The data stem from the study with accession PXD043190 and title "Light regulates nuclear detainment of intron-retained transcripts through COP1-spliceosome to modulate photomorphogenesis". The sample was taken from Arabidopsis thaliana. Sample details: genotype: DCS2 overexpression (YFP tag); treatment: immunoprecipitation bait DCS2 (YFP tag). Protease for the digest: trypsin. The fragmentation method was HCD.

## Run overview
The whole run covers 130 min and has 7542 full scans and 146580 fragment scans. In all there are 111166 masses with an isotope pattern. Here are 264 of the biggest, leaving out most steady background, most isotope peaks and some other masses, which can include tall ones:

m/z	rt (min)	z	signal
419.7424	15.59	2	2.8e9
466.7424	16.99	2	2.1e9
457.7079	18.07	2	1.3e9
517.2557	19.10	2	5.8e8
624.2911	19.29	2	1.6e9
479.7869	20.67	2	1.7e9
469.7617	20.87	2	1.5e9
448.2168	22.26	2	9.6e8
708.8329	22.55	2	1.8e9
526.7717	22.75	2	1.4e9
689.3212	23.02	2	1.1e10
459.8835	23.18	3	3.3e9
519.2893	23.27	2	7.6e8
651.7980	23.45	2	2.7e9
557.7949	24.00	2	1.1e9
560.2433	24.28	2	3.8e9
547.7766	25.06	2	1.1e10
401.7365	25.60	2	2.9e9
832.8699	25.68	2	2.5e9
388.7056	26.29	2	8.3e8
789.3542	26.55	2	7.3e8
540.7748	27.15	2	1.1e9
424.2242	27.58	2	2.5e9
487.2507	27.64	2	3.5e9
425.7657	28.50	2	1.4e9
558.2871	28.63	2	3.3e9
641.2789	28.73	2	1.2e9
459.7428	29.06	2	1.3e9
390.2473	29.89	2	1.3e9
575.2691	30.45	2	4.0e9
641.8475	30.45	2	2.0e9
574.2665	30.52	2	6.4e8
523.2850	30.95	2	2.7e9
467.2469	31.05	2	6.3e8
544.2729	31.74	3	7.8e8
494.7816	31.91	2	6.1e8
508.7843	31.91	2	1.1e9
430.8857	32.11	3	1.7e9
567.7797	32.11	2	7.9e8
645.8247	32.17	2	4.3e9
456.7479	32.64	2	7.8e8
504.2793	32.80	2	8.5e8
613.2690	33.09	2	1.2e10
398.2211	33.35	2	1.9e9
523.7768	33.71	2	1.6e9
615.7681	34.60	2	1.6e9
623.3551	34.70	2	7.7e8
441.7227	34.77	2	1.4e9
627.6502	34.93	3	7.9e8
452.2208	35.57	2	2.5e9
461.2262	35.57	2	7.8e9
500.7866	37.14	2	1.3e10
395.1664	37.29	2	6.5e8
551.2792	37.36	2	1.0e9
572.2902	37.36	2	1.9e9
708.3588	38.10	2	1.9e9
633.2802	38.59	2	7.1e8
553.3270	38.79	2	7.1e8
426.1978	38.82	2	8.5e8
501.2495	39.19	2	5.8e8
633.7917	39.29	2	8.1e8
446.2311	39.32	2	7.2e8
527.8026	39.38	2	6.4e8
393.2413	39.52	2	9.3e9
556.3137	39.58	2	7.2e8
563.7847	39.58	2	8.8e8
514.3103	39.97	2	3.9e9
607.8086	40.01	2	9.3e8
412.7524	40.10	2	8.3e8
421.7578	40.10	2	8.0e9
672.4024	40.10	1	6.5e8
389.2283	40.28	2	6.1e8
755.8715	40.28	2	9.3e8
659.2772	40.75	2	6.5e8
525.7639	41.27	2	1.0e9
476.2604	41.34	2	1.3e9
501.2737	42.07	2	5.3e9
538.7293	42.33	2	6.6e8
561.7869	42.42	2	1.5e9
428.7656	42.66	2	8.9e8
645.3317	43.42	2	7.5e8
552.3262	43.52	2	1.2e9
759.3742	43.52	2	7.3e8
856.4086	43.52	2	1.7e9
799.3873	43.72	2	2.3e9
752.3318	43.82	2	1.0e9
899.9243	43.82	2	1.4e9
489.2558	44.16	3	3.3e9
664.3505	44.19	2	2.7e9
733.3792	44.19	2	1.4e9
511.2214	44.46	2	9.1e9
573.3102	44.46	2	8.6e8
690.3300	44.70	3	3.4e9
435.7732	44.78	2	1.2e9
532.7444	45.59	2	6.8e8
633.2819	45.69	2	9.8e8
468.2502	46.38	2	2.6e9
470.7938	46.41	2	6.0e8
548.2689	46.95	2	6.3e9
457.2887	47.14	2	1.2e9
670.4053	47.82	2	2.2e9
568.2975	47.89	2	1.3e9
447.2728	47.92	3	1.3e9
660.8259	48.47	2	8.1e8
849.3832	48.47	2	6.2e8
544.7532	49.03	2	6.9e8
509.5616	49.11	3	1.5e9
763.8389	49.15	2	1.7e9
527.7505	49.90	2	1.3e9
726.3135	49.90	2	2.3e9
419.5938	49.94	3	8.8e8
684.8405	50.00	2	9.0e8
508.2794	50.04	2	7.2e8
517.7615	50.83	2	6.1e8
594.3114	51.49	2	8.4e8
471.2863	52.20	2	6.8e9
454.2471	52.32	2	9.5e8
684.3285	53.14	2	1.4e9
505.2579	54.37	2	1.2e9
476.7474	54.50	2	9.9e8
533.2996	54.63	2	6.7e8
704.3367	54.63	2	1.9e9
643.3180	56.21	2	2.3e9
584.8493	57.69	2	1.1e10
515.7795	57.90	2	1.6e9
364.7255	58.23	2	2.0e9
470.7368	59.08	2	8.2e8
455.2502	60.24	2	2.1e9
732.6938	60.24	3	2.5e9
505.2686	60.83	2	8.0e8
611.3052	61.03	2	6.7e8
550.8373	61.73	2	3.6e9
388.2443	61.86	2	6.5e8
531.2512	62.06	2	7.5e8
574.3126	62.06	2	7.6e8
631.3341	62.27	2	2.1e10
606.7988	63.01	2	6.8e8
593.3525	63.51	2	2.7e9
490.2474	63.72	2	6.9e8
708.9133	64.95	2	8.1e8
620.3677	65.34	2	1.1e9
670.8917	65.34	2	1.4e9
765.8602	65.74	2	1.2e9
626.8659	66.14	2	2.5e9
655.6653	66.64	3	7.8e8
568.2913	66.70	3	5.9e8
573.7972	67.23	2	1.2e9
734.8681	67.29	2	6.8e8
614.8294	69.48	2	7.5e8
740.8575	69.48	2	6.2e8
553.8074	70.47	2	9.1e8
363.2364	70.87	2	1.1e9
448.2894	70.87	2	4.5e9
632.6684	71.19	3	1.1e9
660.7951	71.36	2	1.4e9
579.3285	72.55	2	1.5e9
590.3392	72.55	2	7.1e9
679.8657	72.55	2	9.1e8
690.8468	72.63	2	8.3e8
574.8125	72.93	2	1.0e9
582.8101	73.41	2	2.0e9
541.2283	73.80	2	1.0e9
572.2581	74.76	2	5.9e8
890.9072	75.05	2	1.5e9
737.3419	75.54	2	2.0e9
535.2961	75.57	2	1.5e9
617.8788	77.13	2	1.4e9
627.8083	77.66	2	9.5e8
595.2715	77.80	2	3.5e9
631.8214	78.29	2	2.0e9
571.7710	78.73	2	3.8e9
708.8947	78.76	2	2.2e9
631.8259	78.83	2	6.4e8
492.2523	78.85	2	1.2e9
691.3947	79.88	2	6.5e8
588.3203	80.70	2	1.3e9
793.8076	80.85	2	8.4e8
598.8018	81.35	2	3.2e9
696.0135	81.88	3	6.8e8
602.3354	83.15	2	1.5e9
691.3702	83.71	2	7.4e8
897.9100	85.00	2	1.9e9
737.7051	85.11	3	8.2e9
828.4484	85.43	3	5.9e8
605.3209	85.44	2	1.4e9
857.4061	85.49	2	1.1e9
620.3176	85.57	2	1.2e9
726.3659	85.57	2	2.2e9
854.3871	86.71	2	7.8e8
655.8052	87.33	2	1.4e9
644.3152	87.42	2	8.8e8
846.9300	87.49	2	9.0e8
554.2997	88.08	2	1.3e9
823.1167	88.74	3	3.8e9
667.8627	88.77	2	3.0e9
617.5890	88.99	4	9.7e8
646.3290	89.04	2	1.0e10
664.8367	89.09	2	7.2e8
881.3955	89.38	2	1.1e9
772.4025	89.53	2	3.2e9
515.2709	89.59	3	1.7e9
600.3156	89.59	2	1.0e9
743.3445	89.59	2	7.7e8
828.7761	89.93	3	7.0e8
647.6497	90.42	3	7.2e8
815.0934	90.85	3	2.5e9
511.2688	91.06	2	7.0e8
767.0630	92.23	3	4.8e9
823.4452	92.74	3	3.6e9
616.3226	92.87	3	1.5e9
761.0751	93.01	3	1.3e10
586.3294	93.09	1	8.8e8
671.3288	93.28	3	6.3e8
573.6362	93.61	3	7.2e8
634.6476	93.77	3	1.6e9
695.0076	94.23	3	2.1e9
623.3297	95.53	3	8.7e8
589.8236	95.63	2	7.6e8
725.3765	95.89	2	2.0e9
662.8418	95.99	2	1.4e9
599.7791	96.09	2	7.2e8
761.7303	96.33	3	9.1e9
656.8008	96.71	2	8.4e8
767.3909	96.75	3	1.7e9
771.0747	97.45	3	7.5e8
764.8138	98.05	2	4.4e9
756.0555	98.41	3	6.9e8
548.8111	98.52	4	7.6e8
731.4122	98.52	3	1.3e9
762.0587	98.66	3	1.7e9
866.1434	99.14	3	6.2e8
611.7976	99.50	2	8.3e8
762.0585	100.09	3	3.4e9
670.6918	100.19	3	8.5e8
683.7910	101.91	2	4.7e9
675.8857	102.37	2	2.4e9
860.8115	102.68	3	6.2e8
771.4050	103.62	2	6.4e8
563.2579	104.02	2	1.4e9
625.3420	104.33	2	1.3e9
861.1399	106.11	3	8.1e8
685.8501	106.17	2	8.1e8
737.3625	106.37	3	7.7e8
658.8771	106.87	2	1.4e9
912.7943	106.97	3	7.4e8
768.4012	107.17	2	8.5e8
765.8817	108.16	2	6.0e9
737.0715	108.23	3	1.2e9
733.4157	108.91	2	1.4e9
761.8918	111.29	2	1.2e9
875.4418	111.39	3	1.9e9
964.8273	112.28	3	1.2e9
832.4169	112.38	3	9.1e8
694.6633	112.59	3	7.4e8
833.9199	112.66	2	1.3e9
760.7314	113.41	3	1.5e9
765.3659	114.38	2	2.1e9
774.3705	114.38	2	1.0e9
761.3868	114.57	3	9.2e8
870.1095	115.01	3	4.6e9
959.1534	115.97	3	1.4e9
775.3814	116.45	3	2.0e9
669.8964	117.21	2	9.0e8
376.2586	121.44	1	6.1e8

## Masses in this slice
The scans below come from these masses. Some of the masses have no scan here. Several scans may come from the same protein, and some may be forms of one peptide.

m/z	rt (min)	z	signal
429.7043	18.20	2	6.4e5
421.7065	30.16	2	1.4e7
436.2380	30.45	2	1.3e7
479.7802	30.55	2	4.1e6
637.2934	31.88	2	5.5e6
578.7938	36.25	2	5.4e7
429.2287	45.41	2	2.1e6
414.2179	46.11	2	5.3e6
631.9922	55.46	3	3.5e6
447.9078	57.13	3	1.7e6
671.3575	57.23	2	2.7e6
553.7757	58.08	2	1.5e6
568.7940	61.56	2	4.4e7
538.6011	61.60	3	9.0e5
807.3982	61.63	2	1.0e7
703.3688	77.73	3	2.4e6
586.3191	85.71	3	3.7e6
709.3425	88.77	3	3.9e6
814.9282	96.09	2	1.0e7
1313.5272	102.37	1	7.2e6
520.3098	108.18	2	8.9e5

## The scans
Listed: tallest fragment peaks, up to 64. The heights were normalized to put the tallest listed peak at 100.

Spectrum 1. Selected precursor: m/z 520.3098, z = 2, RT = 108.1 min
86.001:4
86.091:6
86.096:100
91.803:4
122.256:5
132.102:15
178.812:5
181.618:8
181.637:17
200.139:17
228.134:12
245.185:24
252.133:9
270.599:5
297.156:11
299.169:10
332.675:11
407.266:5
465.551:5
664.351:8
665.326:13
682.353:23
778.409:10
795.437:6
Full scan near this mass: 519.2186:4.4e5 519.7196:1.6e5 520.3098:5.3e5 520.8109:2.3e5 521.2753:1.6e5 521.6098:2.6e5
Possible peptides:
- NLANPTALLL	99%
Fragment assignments: 86.096 -> immonium L/I, 132.102 -> y1, 200.139 -> a2, 228.134 -> b2, 245.185 -> y2, 299.169 -> b3, 665.326 -> b7-NH3, 682.353 -> b7, 778.409 -> b8-NH3, 795.437 -> b8

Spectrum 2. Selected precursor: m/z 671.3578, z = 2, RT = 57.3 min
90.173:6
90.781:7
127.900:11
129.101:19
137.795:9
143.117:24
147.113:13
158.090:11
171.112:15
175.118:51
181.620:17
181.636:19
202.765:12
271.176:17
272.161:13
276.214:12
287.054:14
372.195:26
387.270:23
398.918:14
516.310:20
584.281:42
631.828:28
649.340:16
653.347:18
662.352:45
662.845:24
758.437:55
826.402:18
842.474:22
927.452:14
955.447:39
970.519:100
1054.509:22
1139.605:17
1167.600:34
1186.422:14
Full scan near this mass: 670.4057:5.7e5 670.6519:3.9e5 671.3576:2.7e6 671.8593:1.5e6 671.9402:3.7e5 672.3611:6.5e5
Possible peptides:
- GTGRPDLEEVLR	99%
Fragment assignments: 158.090 -> y1-NH3, 175.118 -> y1, 271.176 -> y2-NH3, 372.195 -> b4, 387.270 -> y3, 516.310 -> y4, 584.281 -> b6, 662.352 -> parent-H2O++, 662.845 -> parent-NH3++, 758.437 -> y6, 826.402 -> b8, 927.452 -> a9, 955.447 -> b9, 970.519 -> y8, 1054.509 -> b10, 1139.605 -> a11, 1167.600 -> b11

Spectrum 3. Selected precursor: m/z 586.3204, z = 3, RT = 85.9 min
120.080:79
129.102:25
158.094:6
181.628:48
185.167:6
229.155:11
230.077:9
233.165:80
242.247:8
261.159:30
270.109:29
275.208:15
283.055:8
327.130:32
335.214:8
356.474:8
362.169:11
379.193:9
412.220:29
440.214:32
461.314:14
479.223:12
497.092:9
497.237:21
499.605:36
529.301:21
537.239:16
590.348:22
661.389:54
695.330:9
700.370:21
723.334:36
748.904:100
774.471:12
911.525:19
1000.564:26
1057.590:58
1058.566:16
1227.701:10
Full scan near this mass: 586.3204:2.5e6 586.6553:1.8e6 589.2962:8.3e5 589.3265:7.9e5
Possible peptides:
- LFPGDGIGPEIAESVKK	99%
Fragment assignments: 120.080 -> immonium F, 129.102 -> y1-H2O, 230.077 -> internal-GDG, 233.165 -> a2, 261.159 -> b2, 270.109 -> internal-PGD, 275.208 -> y2, 327.130 -> internal-PGDG, 440.214 -> internal-PGDGI, 461.314 -> y4, 497.237 -> internal-PGDGIG, 499.605 -> y15+++, 529.301 -> y10++, 590.348 -> y5, 661.389 -> y6, 700.370 -> b7, 748.904 -> y15++, 774.471 -> y7, 1000.564 -> y9, 1057.590 -> y10, 1227.701 -> y12

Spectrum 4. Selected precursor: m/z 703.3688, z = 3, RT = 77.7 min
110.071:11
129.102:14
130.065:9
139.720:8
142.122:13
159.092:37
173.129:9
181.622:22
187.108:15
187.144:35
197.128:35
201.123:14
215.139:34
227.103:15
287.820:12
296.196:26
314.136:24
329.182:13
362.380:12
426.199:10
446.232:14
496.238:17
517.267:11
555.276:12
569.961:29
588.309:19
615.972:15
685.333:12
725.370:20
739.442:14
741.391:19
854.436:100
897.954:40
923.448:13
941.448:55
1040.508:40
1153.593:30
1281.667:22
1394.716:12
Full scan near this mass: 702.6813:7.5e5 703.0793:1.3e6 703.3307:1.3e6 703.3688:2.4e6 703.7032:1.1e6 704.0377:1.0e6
Possible peptides:
- LTVSPESIQLVSEHAAANNK	99%
Fragment assignments: 110.071 -> immonium H, 129.102 -> y1-H2O, 173.129 -> internal-TV-CO, 187.108 -> internal-VS, 187.144 -> a2, 197.128 -> b2-H2O, 201.123 -> internal-TV, 215.139 -> b2, 227.103 -> internal-PE, 296.196 -> b3-H2O, 314.136 -> internal-SPE, 329.182 -> internal-SIQ, 446.232 -> y4, 517.267 -> y5, 555.276 -> internal-PESIQ, 588.309 -> y6, 725.370 -> y7, 741.391 -> y14++, 854.436 -> y16++, 897.954 -> y17++, 923.448 -> y9-H2O, 941.448 -> y9, 1040.508 -> y10, 1153.593 -> y11, 1281.667 -> y12, 1394.716 -> y13

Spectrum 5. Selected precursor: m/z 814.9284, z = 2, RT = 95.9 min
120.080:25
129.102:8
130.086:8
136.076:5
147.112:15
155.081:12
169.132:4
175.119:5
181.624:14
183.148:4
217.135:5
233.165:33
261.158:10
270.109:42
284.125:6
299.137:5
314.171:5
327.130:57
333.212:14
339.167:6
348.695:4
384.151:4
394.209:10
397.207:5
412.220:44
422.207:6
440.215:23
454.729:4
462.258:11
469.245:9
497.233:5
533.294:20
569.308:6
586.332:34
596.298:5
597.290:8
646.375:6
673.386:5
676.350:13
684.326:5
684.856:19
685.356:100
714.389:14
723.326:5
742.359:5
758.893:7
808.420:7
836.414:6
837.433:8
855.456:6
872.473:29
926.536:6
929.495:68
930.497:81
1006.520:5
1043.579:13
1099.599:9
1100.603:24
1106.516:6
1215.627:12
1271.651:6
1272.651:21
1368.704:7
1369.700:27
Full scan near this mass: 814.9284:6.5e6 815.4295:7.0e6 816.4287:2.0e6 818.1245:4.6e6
Compared with scan 3, the neutral mass is about 128.10 Da lighter. The peaks in common include that scan's b2. Moved by the same mass: that scan's y2 to 147.112 (y1 here), y4 to 333.212 (y3 here), y5 to 462.258 (y4 here), y6 to 533.294 (y5 here), y7 to 646.375 (y6 here).
Possible peptides:
- LFPGDGIGPEIAESVK	99%
Fragment assignments: 120.080 -> immonium F, 129.102 -> y1-H2O, 130.086 -> y1-NH3, 147.112 -> y1, 233.165 -> a2, 261.158 -> b2, 270.109 -> internal-PGD, 284.125 -> internal-GPE, 314.171 -> internal-EIA, 327.130 -> internal-PGDG, 333.212 -> y3, 397.207 -> internal-IGPE, 440.215 -> internal-PGDGI, 462.258 -> y4, 497.233 -> internal-PGDGIG, 533.294 -> y5, 646.375 -> y6, 676.350 -> y14-NH3++, 684.856 -> y14++, 855.456 -> y8-NH3, 872.473 -> y8, 929.495 -> y9, 1099.599 -> y11, 1271.651 -> y13, 1368.704 -> y14

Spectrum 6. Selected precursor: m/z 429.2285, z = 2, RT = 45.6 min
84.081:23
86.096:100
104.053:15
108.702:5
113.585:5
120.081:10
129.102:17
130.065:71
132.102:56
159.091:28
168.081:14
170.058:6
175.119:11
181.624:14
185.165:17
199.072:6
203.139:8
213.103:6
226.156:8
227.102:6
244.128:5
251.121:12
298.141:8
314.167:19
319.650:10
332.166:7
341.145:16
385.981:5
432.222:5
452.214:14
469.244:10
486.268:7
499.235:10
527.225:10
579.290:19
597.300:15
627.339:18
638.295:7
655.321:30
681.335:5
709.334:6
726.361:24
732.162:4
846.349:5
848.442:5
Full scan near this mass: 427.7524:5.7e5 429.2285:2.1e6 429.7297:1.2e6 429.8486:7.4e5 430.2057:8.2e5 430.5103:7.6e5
Possible peptides:
- KPENWAL	90%
Fragment assignments: 84.081 -> immonium K-NH3, 86.096 -> immonium L/I, 132.102 -> y1, 159.091 -> immonium W, 203.139 -> y2, 226.156 -> b2, 227.102 -> internal-PE, 319.650 -> b5-NH3++, 341.145 -> internal-PEN, 452.214 -> b4-NH3, 469.244 -> b4, 527.225 -> internal-PENW, 638.295 -> b5-NH3, 655.321 -> b5, 709.334 -> b6-NH3, 726.361 -> b6

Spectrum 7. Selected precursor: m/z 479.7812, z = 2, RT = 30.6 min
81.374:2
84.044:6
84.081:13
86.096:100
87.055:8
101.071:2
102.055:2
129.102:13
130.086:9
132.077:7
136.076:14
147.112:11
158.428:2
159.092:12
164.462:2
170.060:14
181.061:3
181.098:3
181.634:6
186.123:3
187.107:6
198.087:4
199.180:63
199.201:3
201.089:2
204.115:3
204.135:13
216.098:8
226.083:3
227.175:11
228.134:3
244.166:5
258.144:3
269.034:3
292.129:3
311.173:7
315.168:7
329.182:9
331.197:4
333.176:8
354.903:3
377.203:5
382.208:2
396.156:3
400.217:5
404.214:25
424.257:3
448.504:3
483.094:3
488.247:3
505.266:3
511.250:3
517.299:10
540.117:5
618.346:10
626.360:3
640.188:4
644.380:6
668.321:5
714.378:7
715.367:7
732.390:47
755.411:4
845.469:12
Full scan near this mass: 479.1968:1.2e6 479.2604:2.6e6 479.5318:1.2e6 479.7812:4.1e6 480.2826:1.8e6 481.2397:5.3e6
Possible peptides:
- IINTIAEGK	99%
Fragment assignments: 84.044 -> immonium E-H2O, 84.081 -> immonium K-NH3, 86.096 -> immonium L/I, 87.055 -> immonium N, 102.055 -> immonium E, 129.102 -> y1-H2O, 130.086 -> y1-NH3, 147.112 -> y1, 186.123 -> y2-H2O, 187.107 -> y2-NH3, 198.087 -> internal-NT-H2O, 199.180 -> a2, 204.135 -> y2, 216.098 -> internal-NT, 227.175 -> b2, 228.134 -> internal-IN, 311.173 -> internal-INT-H2O, 315.168 -> y3-H2O, 329.182 -> internal-INT, 333.176 -> y3, 400.217 -> internal-NTIA, 404.214 -> y4, 424.257 -> b4-H2O, 517.299 -> y5, 618.346 -> y6, 714.378 -> y7-H2O, 715.367 -> y7-NH3, 732.390 -> y7, 845.469 -> y8

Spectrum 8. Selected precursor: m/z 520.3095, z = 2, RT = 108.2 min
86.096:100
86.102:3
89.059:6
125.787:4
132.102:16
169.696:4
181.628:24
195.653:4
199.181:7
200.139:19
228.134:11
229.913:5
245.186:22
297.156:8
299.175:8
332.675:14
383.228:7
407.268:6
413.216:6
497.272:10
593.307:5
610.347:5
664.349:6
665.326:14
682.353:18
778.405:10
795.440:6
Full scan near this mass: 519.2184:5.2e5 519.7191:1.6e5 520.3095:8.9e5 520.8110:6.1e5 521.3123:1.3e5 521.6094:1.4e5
Same precursor as scan 1 and at about the same time. Shared peaks include that scan's b2, b3, b7, b8, y1 and y2.
Possible peptides:
- NLANPTALLL	99%
Fragment assignments: 86.096 -> immonium L/I, 132.102 -> y1, 200.139 -> a2, 228.134 -> b2, 245.186 -> y2, 299.175 -> b3, 383.228 -> internal-PTAL, 413.216 -> b4, 593.307 -> b6-H2O, 664.349 -> b7-H2O, 665.326 -> b7-NH3, 682.353 -> b7, 778.405 -> b8-NH3, 795.440 -> b8

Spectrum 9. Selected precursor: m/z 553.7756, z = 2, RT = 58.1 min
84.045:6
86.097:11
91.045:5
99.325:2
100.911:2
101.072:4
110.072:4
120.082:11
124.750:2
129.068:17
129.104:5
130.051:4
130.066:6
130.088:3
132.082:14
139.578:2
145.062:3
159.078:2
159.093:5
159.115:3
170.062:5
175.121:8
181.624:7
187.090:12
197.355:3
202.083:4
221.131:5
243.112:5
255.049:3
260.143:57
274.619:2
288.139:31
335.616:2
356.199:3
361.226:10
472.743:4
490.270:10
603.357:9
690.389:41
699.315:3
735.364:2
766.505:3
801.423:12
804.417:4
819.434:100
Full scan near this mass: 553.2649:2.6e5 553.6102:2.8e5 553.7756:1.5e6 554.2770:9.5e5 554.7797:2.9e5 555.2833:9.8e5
Possible peptides:
- TWESLESVR	99%
Fragment assignments: 84.045 -> immonium E-H2O, 86.097 -> immonium L/I, 159.093 -> immonium W, 175.121 -> y1, 260.143 -> a2, 288.139 -> b2, 361.226 -> y3, 490.270 -> y4, 603.357 -> y5, 690.389 -> y6, 801.423 -> y7-H2O, 819.434 -> y7

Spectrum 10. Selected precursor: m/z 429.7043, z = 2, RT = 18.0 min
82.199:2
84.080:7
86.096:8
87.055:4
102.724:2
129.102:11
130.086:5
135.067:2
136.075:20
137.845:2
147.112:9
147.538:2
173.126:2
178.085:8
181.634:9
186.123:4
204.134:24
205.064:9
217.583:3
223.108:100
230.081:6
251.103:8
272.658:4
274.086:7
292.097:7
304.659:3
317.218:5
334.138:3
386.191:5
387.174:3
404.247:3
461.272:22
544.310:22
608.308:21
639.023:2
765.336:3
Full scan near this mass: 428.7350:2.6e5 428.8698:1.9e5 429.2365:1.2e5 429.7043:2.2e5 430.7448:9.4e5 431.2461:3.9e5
Possible peptides:
- SYM(+15.99)GSIGK	99%
Fragment assignments: 84.080 -> immonium K-NH3, 86.096 -> immonium L/I, 129.102 -> y1-H2O, 130.086 -> y1-NH3, 136.075 -> immonium Y, 147.112 -> y1, 186.123 -> y2-H2O, 204.134 -> y2, 205.064 -> internal-M(+15.99)G, 223.108 -> a2, 251.103 -> b2, 272.658 -> y6-CH4SO++, 274.086 -> internal-M(+15.99)GS-H2O, 292.097 -> internal-M(+15.99)GS, 304.659 -> y6++, 317.218 -> y3, 334.138 -> b3-CH4SO, 386.191 -> y7++, 404.247 -> y4, 461.272 -> y5, 544.310 -> y6-CH4SO, 608.308 -> y6

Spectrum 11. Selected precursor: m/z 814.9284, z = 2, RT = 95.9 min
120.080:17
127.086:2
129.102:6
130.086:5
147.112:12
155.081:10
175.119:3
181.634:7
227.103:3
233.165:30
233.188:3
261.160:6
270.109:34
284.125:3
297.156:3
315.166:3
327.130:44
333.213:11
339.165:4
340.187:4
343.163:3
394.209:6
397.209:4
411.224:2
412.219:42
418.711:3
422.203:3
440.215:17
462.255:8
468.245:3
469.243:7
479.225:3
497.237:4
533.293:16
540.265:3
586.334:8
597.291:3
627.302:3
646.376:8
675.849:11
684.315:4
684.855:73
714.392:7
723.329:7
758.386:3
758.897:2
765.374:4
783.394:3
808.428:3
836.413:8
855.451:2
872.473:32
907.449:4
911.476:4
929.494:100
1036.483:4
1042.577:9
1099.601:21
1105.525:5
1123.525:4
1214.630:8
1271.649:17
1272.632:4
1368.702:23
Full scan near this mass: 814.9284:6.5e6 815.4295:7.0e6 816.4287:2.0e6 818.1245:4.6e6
The same precursor as scan 5 and at about the same time. Recurring here: that scan's y5, y6, y8, y9, y11, y13, y14 and y14++.
Possible peptides:
- LFPGDGIGPEIAESVK	99%
Fragment assignments: 120.080 -> immonium F, 127.086 -> internal-PG-CO, 129.102 -> y1-H2O, 130.086 -> y1-NH3, 147.112 -> y1, 155.081 -> internal-PG, 227.103 -> internal-PE, 233.165 -> a2, 261.160 -> b2, 270.109 -> internal-PGD, 284.125 -> internal-GPE, 327.130 -> internal-PGDG, 333.213 -> y3, 340.187 -> internal-PEI, 343.163 -> internal-GDGI, 397.209 -> internal-IGPE, 411.224 -> internal-PEIA, 440.215 -> internal-PGDGI, 462.255 -> y4, 497.237 -> internal-PGDGIG, 533.293 -> y5, 540.265 -> internal-PEIAE, 627.302 -> internal-PEIAES, 646.376 -> y6, 675.849 -> y14-H2O++, 684.855 -> y14++, 758.386 -> y15++, 855.451 -> y8-NH3, 872.473 -> y8, 911.476 -> y9-H2O, 929.494 -> y9, 1042.577 -> y10, 1099.601 -> y11, 1214.630 -> y12, 1271.649 -> y13, 1368.702 -> y14

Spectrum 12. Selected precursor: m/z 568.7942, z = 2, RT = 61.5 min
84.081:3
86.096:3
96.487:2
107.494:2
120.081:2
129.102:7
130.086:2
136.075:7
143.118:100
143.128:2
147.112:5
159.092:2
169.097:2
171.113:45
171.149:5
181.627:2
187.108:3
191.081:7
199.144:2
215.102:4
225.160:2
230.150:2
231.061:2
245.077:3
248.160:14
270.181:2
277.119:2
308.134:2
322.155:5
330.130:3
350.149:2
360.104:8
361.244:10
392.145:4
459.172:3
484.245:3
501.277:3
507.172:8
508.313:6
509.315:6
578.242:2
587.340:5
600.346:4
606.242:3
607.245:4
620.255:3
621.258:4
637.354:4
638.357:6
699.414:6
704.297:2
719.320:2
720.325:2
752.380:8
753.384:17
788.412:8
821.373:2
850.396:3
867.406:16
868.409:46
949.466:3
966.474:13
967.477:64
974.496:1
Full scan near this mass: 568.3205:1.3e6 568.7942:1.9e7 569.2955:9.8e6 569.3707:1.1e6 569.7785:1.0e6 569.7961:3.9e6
Possible peptides:
- AVVDDEFLTK	99%
Fragment assignments: 84.081 -> immonium K-NH3, 86.096 -> immonium L/I, 120.081 -> immonium F, 129.102 -> y1-H2O, 130.086 -> y1-NH3, 143.118 -> a2, 147.112 -> y1, 171.113 -> b2, 171.149 -> internal-VV-CO, 187.108 -> internal-VD-CO, 199.144 -> internal-VV, 215.102 -> internal-VD, 230.150 -> y2-H2O, 231.061 -> internal-DD, 245.077 -> internal-DE, 248.160 -> y2, 270.181 -> b3, 277.119 -> internal-EF, 330.130 -> internal-VDD, 360.104 -> internal-DDE, 361.244 -> y3, 392.145 -> internal-DEF, 459.172 -> internal-VDDE, 507.172 -> internal-DDEF, 508.313 -> y4, 637.354 -> y5, 752.380 -> y6, 867.406 -> y7, 966.474 -> y8

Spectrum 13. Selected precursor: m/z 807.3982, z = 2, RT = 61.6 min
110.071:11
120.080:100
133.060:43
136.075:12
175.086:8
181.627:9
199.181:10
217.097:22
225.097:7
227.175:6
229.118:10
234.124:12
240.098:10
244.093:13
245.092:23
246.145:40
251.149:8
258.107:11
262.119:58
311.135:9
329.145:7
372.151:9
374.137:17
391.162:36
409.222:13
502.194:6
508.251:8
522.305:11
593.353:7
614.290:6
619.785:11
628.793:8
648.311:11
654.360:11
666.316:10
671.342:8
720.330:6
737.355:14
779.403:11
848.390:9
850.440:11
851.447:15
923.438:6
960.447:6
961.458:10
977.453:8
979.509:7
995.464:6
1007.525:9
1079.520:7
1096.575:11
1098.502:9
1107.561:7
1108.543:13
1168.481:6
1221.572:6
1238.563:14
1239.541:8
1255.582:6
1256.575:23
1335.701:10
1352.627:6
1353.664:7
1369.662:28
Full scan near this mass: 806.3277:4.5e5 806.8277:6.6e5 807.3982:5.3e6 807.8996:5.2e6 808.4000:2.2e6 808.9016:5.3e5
Possible peptides:
- FNEQAEQIHSAIIN	85%
Fragment assignments: 110.071 -> immonium H, 120.080 -> immonium F, 133.060 -> y1, 199.181 -> internal-II-CO, 225.097 -> internal-HS, 227.175 -> internal-II, 229.118 -> y2-NH3, 234.124 -> a2, 240.098 -> internal-EQ-H2O, 244.093 -> internal-NE, 245.092 -> b2-NH3, 246.145 -> y2, 251.149 -> internal-IH, 258.107 -> internal-EQ, 262.119 -> b2, 311.135 -> internal-EQA-H2O, 329.145 -> internal-EQA, 372.151 -> internal-NEQ, 374.137 -> b3-NH3, 391.162 -> b3, 409.222 -> internal-IHSA, 502.194 -> b4-NH3, 508.251 -> internal-EQIH, 619.785 -> b11-NH3++, 654.360 -> y6, 960.447 -> b8, 1007.525 -> y9-NH3, 1238.563 -> b11-NH3, 1255.582 -> b11

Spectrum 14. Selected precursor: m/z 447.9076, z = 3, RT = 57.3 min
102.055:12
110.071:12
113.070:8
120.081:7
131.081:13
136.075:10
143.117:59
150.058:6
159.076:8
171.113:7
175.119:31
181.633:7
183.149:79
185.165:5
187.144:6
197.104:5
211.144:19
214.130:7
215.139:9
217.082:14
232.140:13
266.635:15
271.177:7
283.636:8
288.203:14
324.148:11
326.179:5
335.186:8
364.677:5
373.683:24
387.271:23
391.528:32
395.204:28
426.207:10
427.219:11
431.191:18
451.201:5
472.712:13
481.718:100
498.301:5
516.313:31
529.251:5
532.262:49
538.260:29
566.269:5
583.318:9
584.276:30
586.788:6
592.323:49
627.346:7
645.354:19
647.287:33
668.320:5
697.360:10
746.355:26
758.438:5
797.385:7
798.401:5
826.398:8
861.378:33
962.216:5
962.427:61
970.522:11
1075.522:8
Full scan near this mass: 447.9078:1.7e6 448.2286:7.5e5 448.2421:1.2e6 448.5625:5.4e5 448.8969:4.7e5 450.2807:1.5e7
Same neutral mass as scan 2, at another charge and at about the same time. The peaks in common include that scan's b6, b8, y1, y3, y4, y6 and y8.
Possible peptides:
- GTGRPDLEEVLR	99%
Fragment assignments: 102.055 -> immonium E, 131.081 -> a2, 159.076 -> b2, 175.119 -> y1, 271.177 -> y2-NH3, 283.636 -> b6-H2O++, 288.203 -> y2, 387.271 -> y3, 426.207 -> internal-GRPD, 498.301 -> y4-H2O, 516.313 -> y4, 566.269 -> b6-H2O, 583.318 -> y10-H2O++, 584.276 -> b6, 592.323 -> y10++, 627.346 -> y5-H2O, 645.354 -> y5, 697.360 -> b7, 758.438 -> y6, 826.398 -> b8, 970.522 -> y8

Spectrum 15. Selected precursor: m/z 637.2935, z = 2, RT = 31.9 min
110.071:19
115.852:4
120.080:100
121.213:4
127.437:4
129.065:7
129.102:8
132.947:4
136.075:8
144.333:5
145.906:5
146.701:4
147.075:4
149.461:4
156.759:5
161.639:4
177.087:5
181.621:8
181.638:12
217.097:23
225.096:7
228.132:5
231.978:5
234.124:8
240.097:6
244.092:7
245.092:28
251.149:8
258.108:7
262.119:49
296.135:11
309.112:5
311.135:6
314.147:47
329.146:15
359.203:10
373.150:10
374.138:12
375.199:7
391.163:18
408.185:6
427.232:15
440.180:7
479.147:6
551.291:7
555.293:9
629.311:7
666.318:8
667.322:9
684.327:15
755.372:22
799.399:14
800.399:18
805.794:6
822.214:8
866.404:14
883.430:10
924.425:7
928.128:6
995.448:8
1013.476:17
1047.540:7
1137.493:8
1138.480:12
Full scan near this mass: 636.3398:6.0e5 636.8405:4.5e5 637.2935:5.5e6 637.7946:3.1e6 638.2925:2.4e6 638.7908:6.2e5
Relative to scan 13, the neutral mass is about 340.21 Da lighter. The peaks in common include scan 13's b2 and b3. Shifted by that mass: that scan's y6 to 314.147 (y3 here).
Possible peptides:
- FNEQAEQIHSA	99%
Fragment assignments: 110.071 -> immonium H, 120.080 -> immonium F, 177.087 -> y2, 234.124 -> a2, 240.097 -> internal-EQ-H2O, 244.092 -> internal-NE, 245.092 -> b2-NH3, 251.149 -> internal-IH, 258.108 -> internal-EQ, 262.119 -> b2, 296.135 -> y3-H2O, 311.135 -> internal-EQA-H2O, 314.147 -> y3, 329.146 -> internal-EQA, 373.150 -> b3-H2O, 374.138 -> b3-NH3, 391.163 -> b3, 427.232 -> y4, 555.293 -> y5, 666.318 -> y6-H2O, 684.327 -> y6, 755.372 -> y7, 866.404 -> y8-NH3, 883.430 -> y8, 995.448 -> y9-NH3

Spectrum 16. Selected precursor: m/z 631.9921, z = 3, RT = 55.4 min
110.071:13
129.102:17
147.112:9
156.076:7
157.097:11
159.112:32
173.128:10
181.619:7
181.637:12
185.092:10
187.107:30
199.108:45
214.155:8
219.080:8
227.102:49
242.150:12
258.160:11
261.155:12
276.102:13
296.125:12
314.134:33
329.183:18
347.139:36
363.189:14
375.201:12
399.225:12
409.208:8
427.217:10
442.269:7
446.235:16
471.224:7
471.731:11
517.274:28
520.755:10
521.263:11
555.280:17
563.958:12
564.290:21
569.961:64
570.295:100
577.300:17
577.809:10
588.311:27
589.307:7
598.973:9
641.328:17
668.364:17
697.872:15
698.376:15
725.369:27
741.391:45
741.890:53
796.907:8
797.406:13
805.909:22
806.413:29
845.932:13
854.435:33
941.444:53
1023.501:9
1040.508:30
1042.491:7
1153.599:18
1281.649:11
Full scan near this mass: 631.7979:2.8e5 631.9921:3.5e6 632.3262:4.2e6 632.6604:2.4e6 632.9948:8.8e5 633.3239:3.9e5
Relative to scan 4, the neutral mass is about 214.13 Da lighter. Recurring here: that scan's y5, y6, y7, y9, y10, y11, y12 and y16++.
Possible peptides:
- VSPESIQLVSEHAAANNK	99%
Fragment assignments: 110.071 -> immonium H, 129.102 -> y1-H2O, 147.112 -> y1, 157.097 -> internal-SP-CO, 159.112 -> a2, 185.092 -> internal-SP, 187.107 -> b2, 199.108 -> internal-PE-CO, 214.155 -> internal-IQ-CO, 227.102 -> internal-PE, 242.150 -> internal-IQ, 261.155 -> y2, 296.125 -> internal-SPE-H2O, 314.134 -> internal-SPE, 329.183 -> internal-SIQ, 363.189 -> y7++, 375.201 -> y3, 427.217 -> internal-PESI, 446.235 -> y4, 471.224 -> y9++, 517.274 -> y5, 520.755 -> y10++, 555.280 -> internal-PESIQ, 569.961 -> y16+++, 570.295 -> y16+++ M+1, 577.300 -> y11++, 588.311 -> y6, 598.973 -> y17+++, 641.328 -> y12++, 668.364 -> internal-PESIQL, 697.872 -> y13++, 698.376 -> y13++ M+1, 725.369 -> y7, 796.907 -> y15-H2O++, 797.406 -> y15-H2O++ M+1, 805.909 -> y15++, 806.413 -> y15++ M+1, 845.932 -> y16-NH3++, 854.435 -> y16++, 941.444 -> y9, 1040.508 -> y10, 1153.599 -> y11, 1281.649 -> y12

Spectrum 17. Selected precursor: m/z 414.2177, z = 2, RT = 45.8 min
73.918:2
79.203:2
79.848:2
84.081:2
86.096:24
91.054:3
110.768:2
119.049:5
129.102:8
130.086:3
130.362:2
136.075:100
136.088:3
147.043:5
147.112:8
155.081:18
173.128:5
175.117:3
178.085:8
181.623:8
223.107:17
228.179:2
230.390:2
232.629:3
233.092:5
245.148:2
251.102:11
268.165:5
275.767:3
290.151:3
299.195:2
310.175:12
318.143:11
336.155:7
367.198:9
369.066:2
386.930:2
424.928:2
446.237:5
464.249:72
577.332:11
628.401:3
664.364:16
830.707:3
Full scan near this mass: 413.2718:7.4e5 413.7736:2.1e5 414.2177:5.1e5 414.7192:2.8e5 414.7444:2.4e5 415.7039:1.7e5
Possible peptides:
- YSLPGYK	99%
Fragment assignments: 84.081 -> immonium K-NH3, 86.096 -> immonium L/I, 129.102 -> y1-H2O, 130.086 -> y1-NH3, 136.075 -> immonium Y, 147.112 -> y1, 155.081 -> internal-PG, 223.107 -> a2, 232.629 -> y4++, 233.092 -> b2-H2O, 251.102 -> b2, 268.165 -> internal-LPG, 310.175 -> y2, 318.143 -> internal-PGY, 367.198 -> y3, 446.237 -> y4-H2O, 464.249 -> y4, 577.332 -> y5, 664.364 -> y6

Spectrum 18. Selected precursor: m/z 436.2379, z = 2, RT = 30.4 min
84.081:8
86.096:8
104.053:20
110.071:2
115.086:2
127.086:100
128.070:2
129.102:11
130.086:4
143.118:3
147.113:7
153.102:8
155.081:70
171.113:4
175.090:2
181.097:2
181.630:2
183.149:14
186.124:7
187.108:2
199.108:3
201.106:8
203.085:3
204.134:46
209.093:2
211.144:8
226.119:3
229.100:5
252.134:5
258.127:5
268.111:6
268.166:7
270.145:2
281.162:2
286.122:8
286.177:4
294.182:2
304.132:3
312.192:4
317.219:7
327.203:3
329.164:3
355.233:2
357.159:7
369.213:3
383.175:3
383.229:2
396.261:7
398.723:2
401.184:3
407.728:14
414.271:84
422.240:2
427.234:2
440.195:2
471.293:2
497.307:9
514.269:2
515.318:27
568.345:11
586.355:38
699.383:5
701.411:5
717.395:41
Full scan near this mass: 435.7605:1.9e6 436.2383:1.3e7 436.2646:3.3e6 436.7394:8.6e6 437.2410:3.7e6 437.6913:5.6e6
Possible peptides:
- GPMATPIGK	99%
Fragment assignments: 84.081 -> immonium K-NH3, 86.096 -> immonium L/I, 104.053 -> immonium M, 127.086 -> a2, 129.102 -> y1-H2O, 130.086 -> y1-NH3, 143.118 -> internal-IG-CO, 147.113 -> y1, 155.081 -> b2, 171.113 -> internal-IG, 175.090 -> internal-MA-CO, 181.097 -> internal-TP-H2O, 183.149 -> internal-PI-CO, 186.124 -> y2-H2O, 187.108 -> y2-NH3, 199.108 -> internal-TP, 201.106 -> internal-PM-CO, 203.085 -> internal-MA, 204.134 -> y2, 211.144 -> internal-PI, 229.100 -> internal-PM, 252.134 -> internal-ATP-H2O, 258.127 -> a3, 268.111 -> b3-H2O, 268.166 -> internal-PIG, 270.145 -> internal-ATP, 286.122 -> b3, 294.182 -> internal-TPI-H2O, 304.132 -> internal-MAT, 312.192 -> internal-TPI, 317.219 -> y3, 329.164 -> a4, 357.159 -> b4, 369.213 -> internal-TPIG, 383.229 -> internal-ATPI, 396.261 -> y4-H2O, 398.723 -> y8-H2O++, 401.184 -> internal-PMAT, 407.728 -> y8++, 414.271 -> y4, 427.234 -> parent-H2O++, 440.195 -> b5-H2O, 497.307 -> y5-H2O, 515.318 -> y5, 568.345 -> y6-H2O, 586.355 -> y6, 699.383 -> y7-H2O, 717.395 -> y7

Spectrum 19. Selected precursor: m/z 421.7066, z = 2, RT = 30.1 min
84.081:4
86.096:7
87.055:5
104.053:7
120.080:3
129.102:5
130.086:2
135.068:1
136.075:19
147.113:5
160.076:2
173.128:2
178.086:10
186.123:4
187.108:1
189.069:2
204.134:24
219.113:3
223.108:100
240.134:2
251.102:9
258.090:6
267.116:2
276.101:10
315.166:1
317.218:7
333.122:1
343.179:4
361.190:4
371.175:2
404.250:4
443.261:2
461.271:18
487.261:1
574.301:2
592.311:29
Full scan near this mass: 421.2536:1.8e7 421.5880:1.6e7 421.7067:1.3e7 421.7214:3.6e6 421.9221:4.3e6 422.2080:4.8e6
Relative to scan 10, the neutral mass is about 16.00 Da lighter. Shared peaks include scan 10's b2, y1, y2, y3, y4 and y5. Moved by the same mass: scan 10's y6 to 592.311.
Possible peptides:
- SYMGSIGK	99%
Fragment assignments: 84.081 -> immonium K-NH3, 86.096 -> immonium L/I, 104.053 -> immonium M, 129.102 -> y1-H2O, 130.086 -> y1-NH3, 136.075 -> immonium Y, 147.113 -> y1, 186.123 -> y2-H2O, 187.108 -> y2-NH3, 189.069 -> internal-MG, 204.134 -> y2, 223.108 -> a2, 251.102 -> b2, 258.090 -> internal-MGS-H2O, 276.101 -> internal-MGS, 315.166 -> internal-GSIG, 317.218 -> y3, 404.250 -> y4, 443.261 -> y5-H2O, 461.271 -> y5, 574.301 -> y6-H2O, 592.311 -> y6

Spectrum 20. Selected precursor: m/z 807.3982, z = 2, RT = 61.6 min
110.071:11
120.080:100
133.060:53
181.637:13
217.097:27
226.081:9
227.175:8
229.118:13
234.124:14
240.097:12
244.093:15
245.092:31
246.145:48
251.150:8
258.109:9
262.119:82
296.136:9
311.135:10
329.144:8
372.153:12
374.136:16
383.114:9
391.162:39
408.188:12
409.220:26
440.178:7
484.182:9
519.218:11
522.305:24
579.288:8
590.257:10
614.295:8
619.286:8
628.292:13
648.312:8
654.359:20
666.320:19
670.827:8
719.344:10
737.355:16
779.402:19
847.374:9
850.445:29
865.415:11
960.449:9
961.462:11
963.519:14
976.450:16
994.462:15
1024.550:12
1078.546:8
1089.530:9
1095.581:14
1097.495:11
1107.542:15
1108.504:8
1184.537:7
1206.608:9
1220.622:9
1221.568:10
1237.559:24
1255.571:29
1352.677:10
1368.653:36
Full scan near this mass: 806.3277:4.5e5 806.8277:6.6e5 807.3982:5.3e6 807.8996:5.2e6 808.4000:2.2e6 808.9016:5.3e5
The same precursor as scan 13 and at about the same time. Recurring here: that scan's b2, b3, b8, b11, y1, y2 and y6.
Possible peptides:
- FNEQAEQIHSAIIN	99%
Fragment assignments: 110.071 -> immonium H, 120.080 -> immonium F, 133.060 -> y1, 226.081 -> internal-NE-H2O, 227.175 -> internal-II, 229.118 -> y2-NH3, 234.124 -> a2, 240.097 -> internal-EQ-H2O, 244.093 -> internal-NE, 245.092 -> b2-NH3, 246.145 -> y2, 251.150 -> internal-IH, 258.109 -> internal-EQ, 262.119 -> b2, 296.136 -> internal-HSA, 311.135 -> internal-EQA-H2O, 329.144 -> internal-EQA, 372.153 -> internal-NEQ, 374.136 -> b3-NH3, 391.162 -> b3, 409.220 -> internal-IHSA, 519.218 -> b4, 590.257 -> b5, 619.286 -> b11-H2O++, 628.292 -> b11++, 654.359 -> y6, 847.374 -> b7, 960.449 -> b8, 1024.550 -> y9, 1078.546 -> y10-NH3, 1095.581 -> y10, 1097.495 -> b9, 1184.537 -> b10, 1206.608 -> y11-NH3, 1237.559 -> b11-H2O, 1255.571 -> b11, 1352.677 -> y12, 1368.653 -> b12

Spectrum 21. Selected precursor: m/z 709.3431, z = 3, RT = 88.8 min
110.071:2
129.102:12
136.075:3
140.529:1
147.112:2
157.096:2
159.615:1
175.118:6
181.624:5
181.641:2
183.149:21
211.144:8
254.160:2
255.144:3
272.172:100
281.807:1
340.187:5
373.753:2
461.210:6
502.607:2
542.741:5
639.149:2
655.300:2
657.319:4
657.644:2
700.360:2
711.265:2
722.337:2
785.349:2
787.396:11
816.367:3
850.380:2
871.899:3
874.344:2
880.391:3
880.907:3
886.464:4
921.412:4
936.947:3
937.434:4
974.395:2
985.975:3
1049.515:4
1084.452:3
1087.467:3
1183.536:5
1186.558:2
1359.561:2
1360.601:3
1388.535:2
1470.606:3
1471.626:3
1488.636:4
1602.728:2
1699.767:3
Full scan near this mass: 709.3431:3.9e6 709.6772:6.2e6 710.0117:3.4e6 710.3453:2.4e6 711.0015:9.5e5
Possible peptides:
- GVPIEWEEHYVGTEIDPR	90%
Fragment assignments: 110.071 -> immonium H, 129.102 -> a2, 136.075 -> immonium Y, 157.096 -> b2, 175.118 -> y1, 183.149 -> internal-PI-CO, 211.144 -> internal-PI, 254.160 -> y2-H2O, 255.144 -> y2-NH3, 272.172 -> y2, 340.187 -> internal-PIE, 787.396 -> y7, 871.899 -> y14-NH3++, 880.391 -> y14++, 886.464 -> y8, 936.947 -> y15++, 1049.515 -> y9

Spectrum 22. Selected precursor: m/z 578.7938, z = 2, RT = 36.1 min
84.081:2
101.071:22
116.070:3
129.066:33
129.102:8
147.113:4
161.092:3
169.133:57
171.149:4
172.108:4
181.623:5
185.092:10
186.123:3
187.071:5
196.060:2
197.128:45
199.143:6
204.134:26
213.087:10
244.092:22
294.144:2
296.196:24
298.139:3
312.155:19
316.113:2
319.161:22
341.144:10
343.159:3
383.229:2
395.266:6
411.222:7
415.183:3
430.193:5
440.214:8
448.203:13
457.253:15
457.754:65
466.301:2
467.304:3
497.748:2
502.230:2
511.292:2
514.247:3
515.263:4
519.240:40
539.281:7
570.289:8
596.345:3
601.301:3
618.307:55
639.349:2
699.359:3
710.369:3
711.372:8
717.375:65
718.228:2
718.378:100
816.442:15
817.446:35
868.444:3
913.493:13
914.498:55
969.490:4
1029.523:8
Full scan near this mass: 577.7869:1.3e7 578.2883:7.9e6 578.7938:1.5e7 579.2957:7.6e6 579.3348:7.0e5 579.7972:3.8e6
Possible peptides:
- GADPVVVAEDGK	99%
Fragment assignments: 84.081 -> immonium K-NH3, 101.071 -> a2, 129.066 -> b2, 129.102 -> y1-H2O, 147.113 -> y1, 169.133 -> internal-PV-CO, 171.149 -> internal-VV-CO, 185.092 -> internal-DP-CO, 186.123 -> y2-H2O, 187.071 -> internal-AD, 197.128 -> internal-PV, 199.143 -> internal-VV, 204.134 -> y2, 213.087 -> internal-DP, 244.092 -> b3, 296.196 -> internal-PVV, 312.155 -> internal-DPV, 316.113 -> internal-AED, 319.161 -> y3, 341.144 -> b4, 395.266 -> internal-PVVV, 411.222 -> internal-DPVV, 415.183 -> internal-VAED, 430.193 -> y4-H2O, 440.214 -> b5, 448.203 -> y4, 457.253 -> y9++, 466.301 -> internal-PVVVA, 519.240 -> y5, 539.281 -> b6, 618.307 -> y6, 699.359 -> y7-H2O, 717.375 -> y7, 816.442 -> y8, 913.493 -> y9

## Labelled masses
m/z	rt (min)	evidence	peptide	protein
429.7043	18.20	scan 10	SYM(+15.99)GSIGK	adenosine kinase (A0A7G2F5E9) (or a close relative)
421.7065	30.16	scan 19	SYMGSIGK	adenosine kinase (A0A7G2F5E9) (or a close relative)
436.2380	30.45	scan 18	GPMATPIGK	adenosine kinase (A0A7G2F5E9) (or a close relative)
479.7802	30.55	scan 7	IINTIAEGK	adenosine kinase (A0A7G2F5E9) (or a close relative)
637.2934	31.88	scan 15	FNEQAEQIHSA	adenosine kinase (A0A7G2F5E9)
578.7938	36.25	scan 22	GADPVVVAEDGK	adenosine kinase (A0A7G2F5E9) (or a close relative)
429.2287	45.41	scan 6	KPENWAL	adenosine kinase (A0A7G2F5E9) (or a close relative)
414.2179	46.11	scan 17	YSLPGYK	adenosine kinase (A0A7G2F5E9) (or a close relative)
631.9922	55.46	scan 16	VSPESIQLVSEHAAANNK	adenosine kinase (A0A7G2F5E9)
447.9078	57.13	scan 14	GTGRPDLEEVLR	SS2
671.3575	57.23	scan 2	GTGRPDLEEVLR	SS2
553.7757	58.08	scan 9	TWESLESVR	adenosine kinase (A0A7G2F5E9)
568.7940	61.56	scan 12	AVVDDEFLTK	adenosine kinase (A0A7G2F5E9)
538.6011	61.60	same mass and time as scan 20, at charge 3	FNEQAEQIHSAIIN	adenosine kinase (A0A7G2F5E9)
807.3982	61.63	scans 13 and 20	FNEQAEQIHSAIIN	adenosine kinase (A0A7G2F5E9)
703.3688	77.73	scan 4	LTVSPESIQLVSEHAAANNK	adenosine kinase (A0A7G2F5E9)
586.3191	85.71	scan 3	LFPGDGIGPEIAESVKK	adenosine kinase (A0A7G2F5E9)
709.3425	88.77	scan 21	GVPIEWEEHYVGTEIDPR	adenosine kinase (A0A7G2F5E9)
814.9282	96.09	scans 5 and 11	LFPGDGIGPEIAESVK	adenosine kinase (A0A7G2F5E9) (or a close relative)
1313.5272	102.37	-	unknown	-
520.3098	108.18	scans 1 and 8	NLANPTALLL	adenosine kinase (A0A7G2F5E9) (or a close relative)

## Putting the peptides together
- Scans 1, 3, 4, 5, 6, 7, 8, 9, 10, 11, 12, 13, 15, 16, 17, 18, 19, 20, 21 and 22: 16 peptides of adenosine kinase (AT9943_LOCUS18202, A0A7G2F5E9). These scans cover residues 48-64, 70-87, 93-101, 109-117, 140-146, 308-317, 328-347, 389-398, 446-453, 512-518, 532-551 and 622-633 of its 700 residues. 8 of the peptides could also come from a close relative.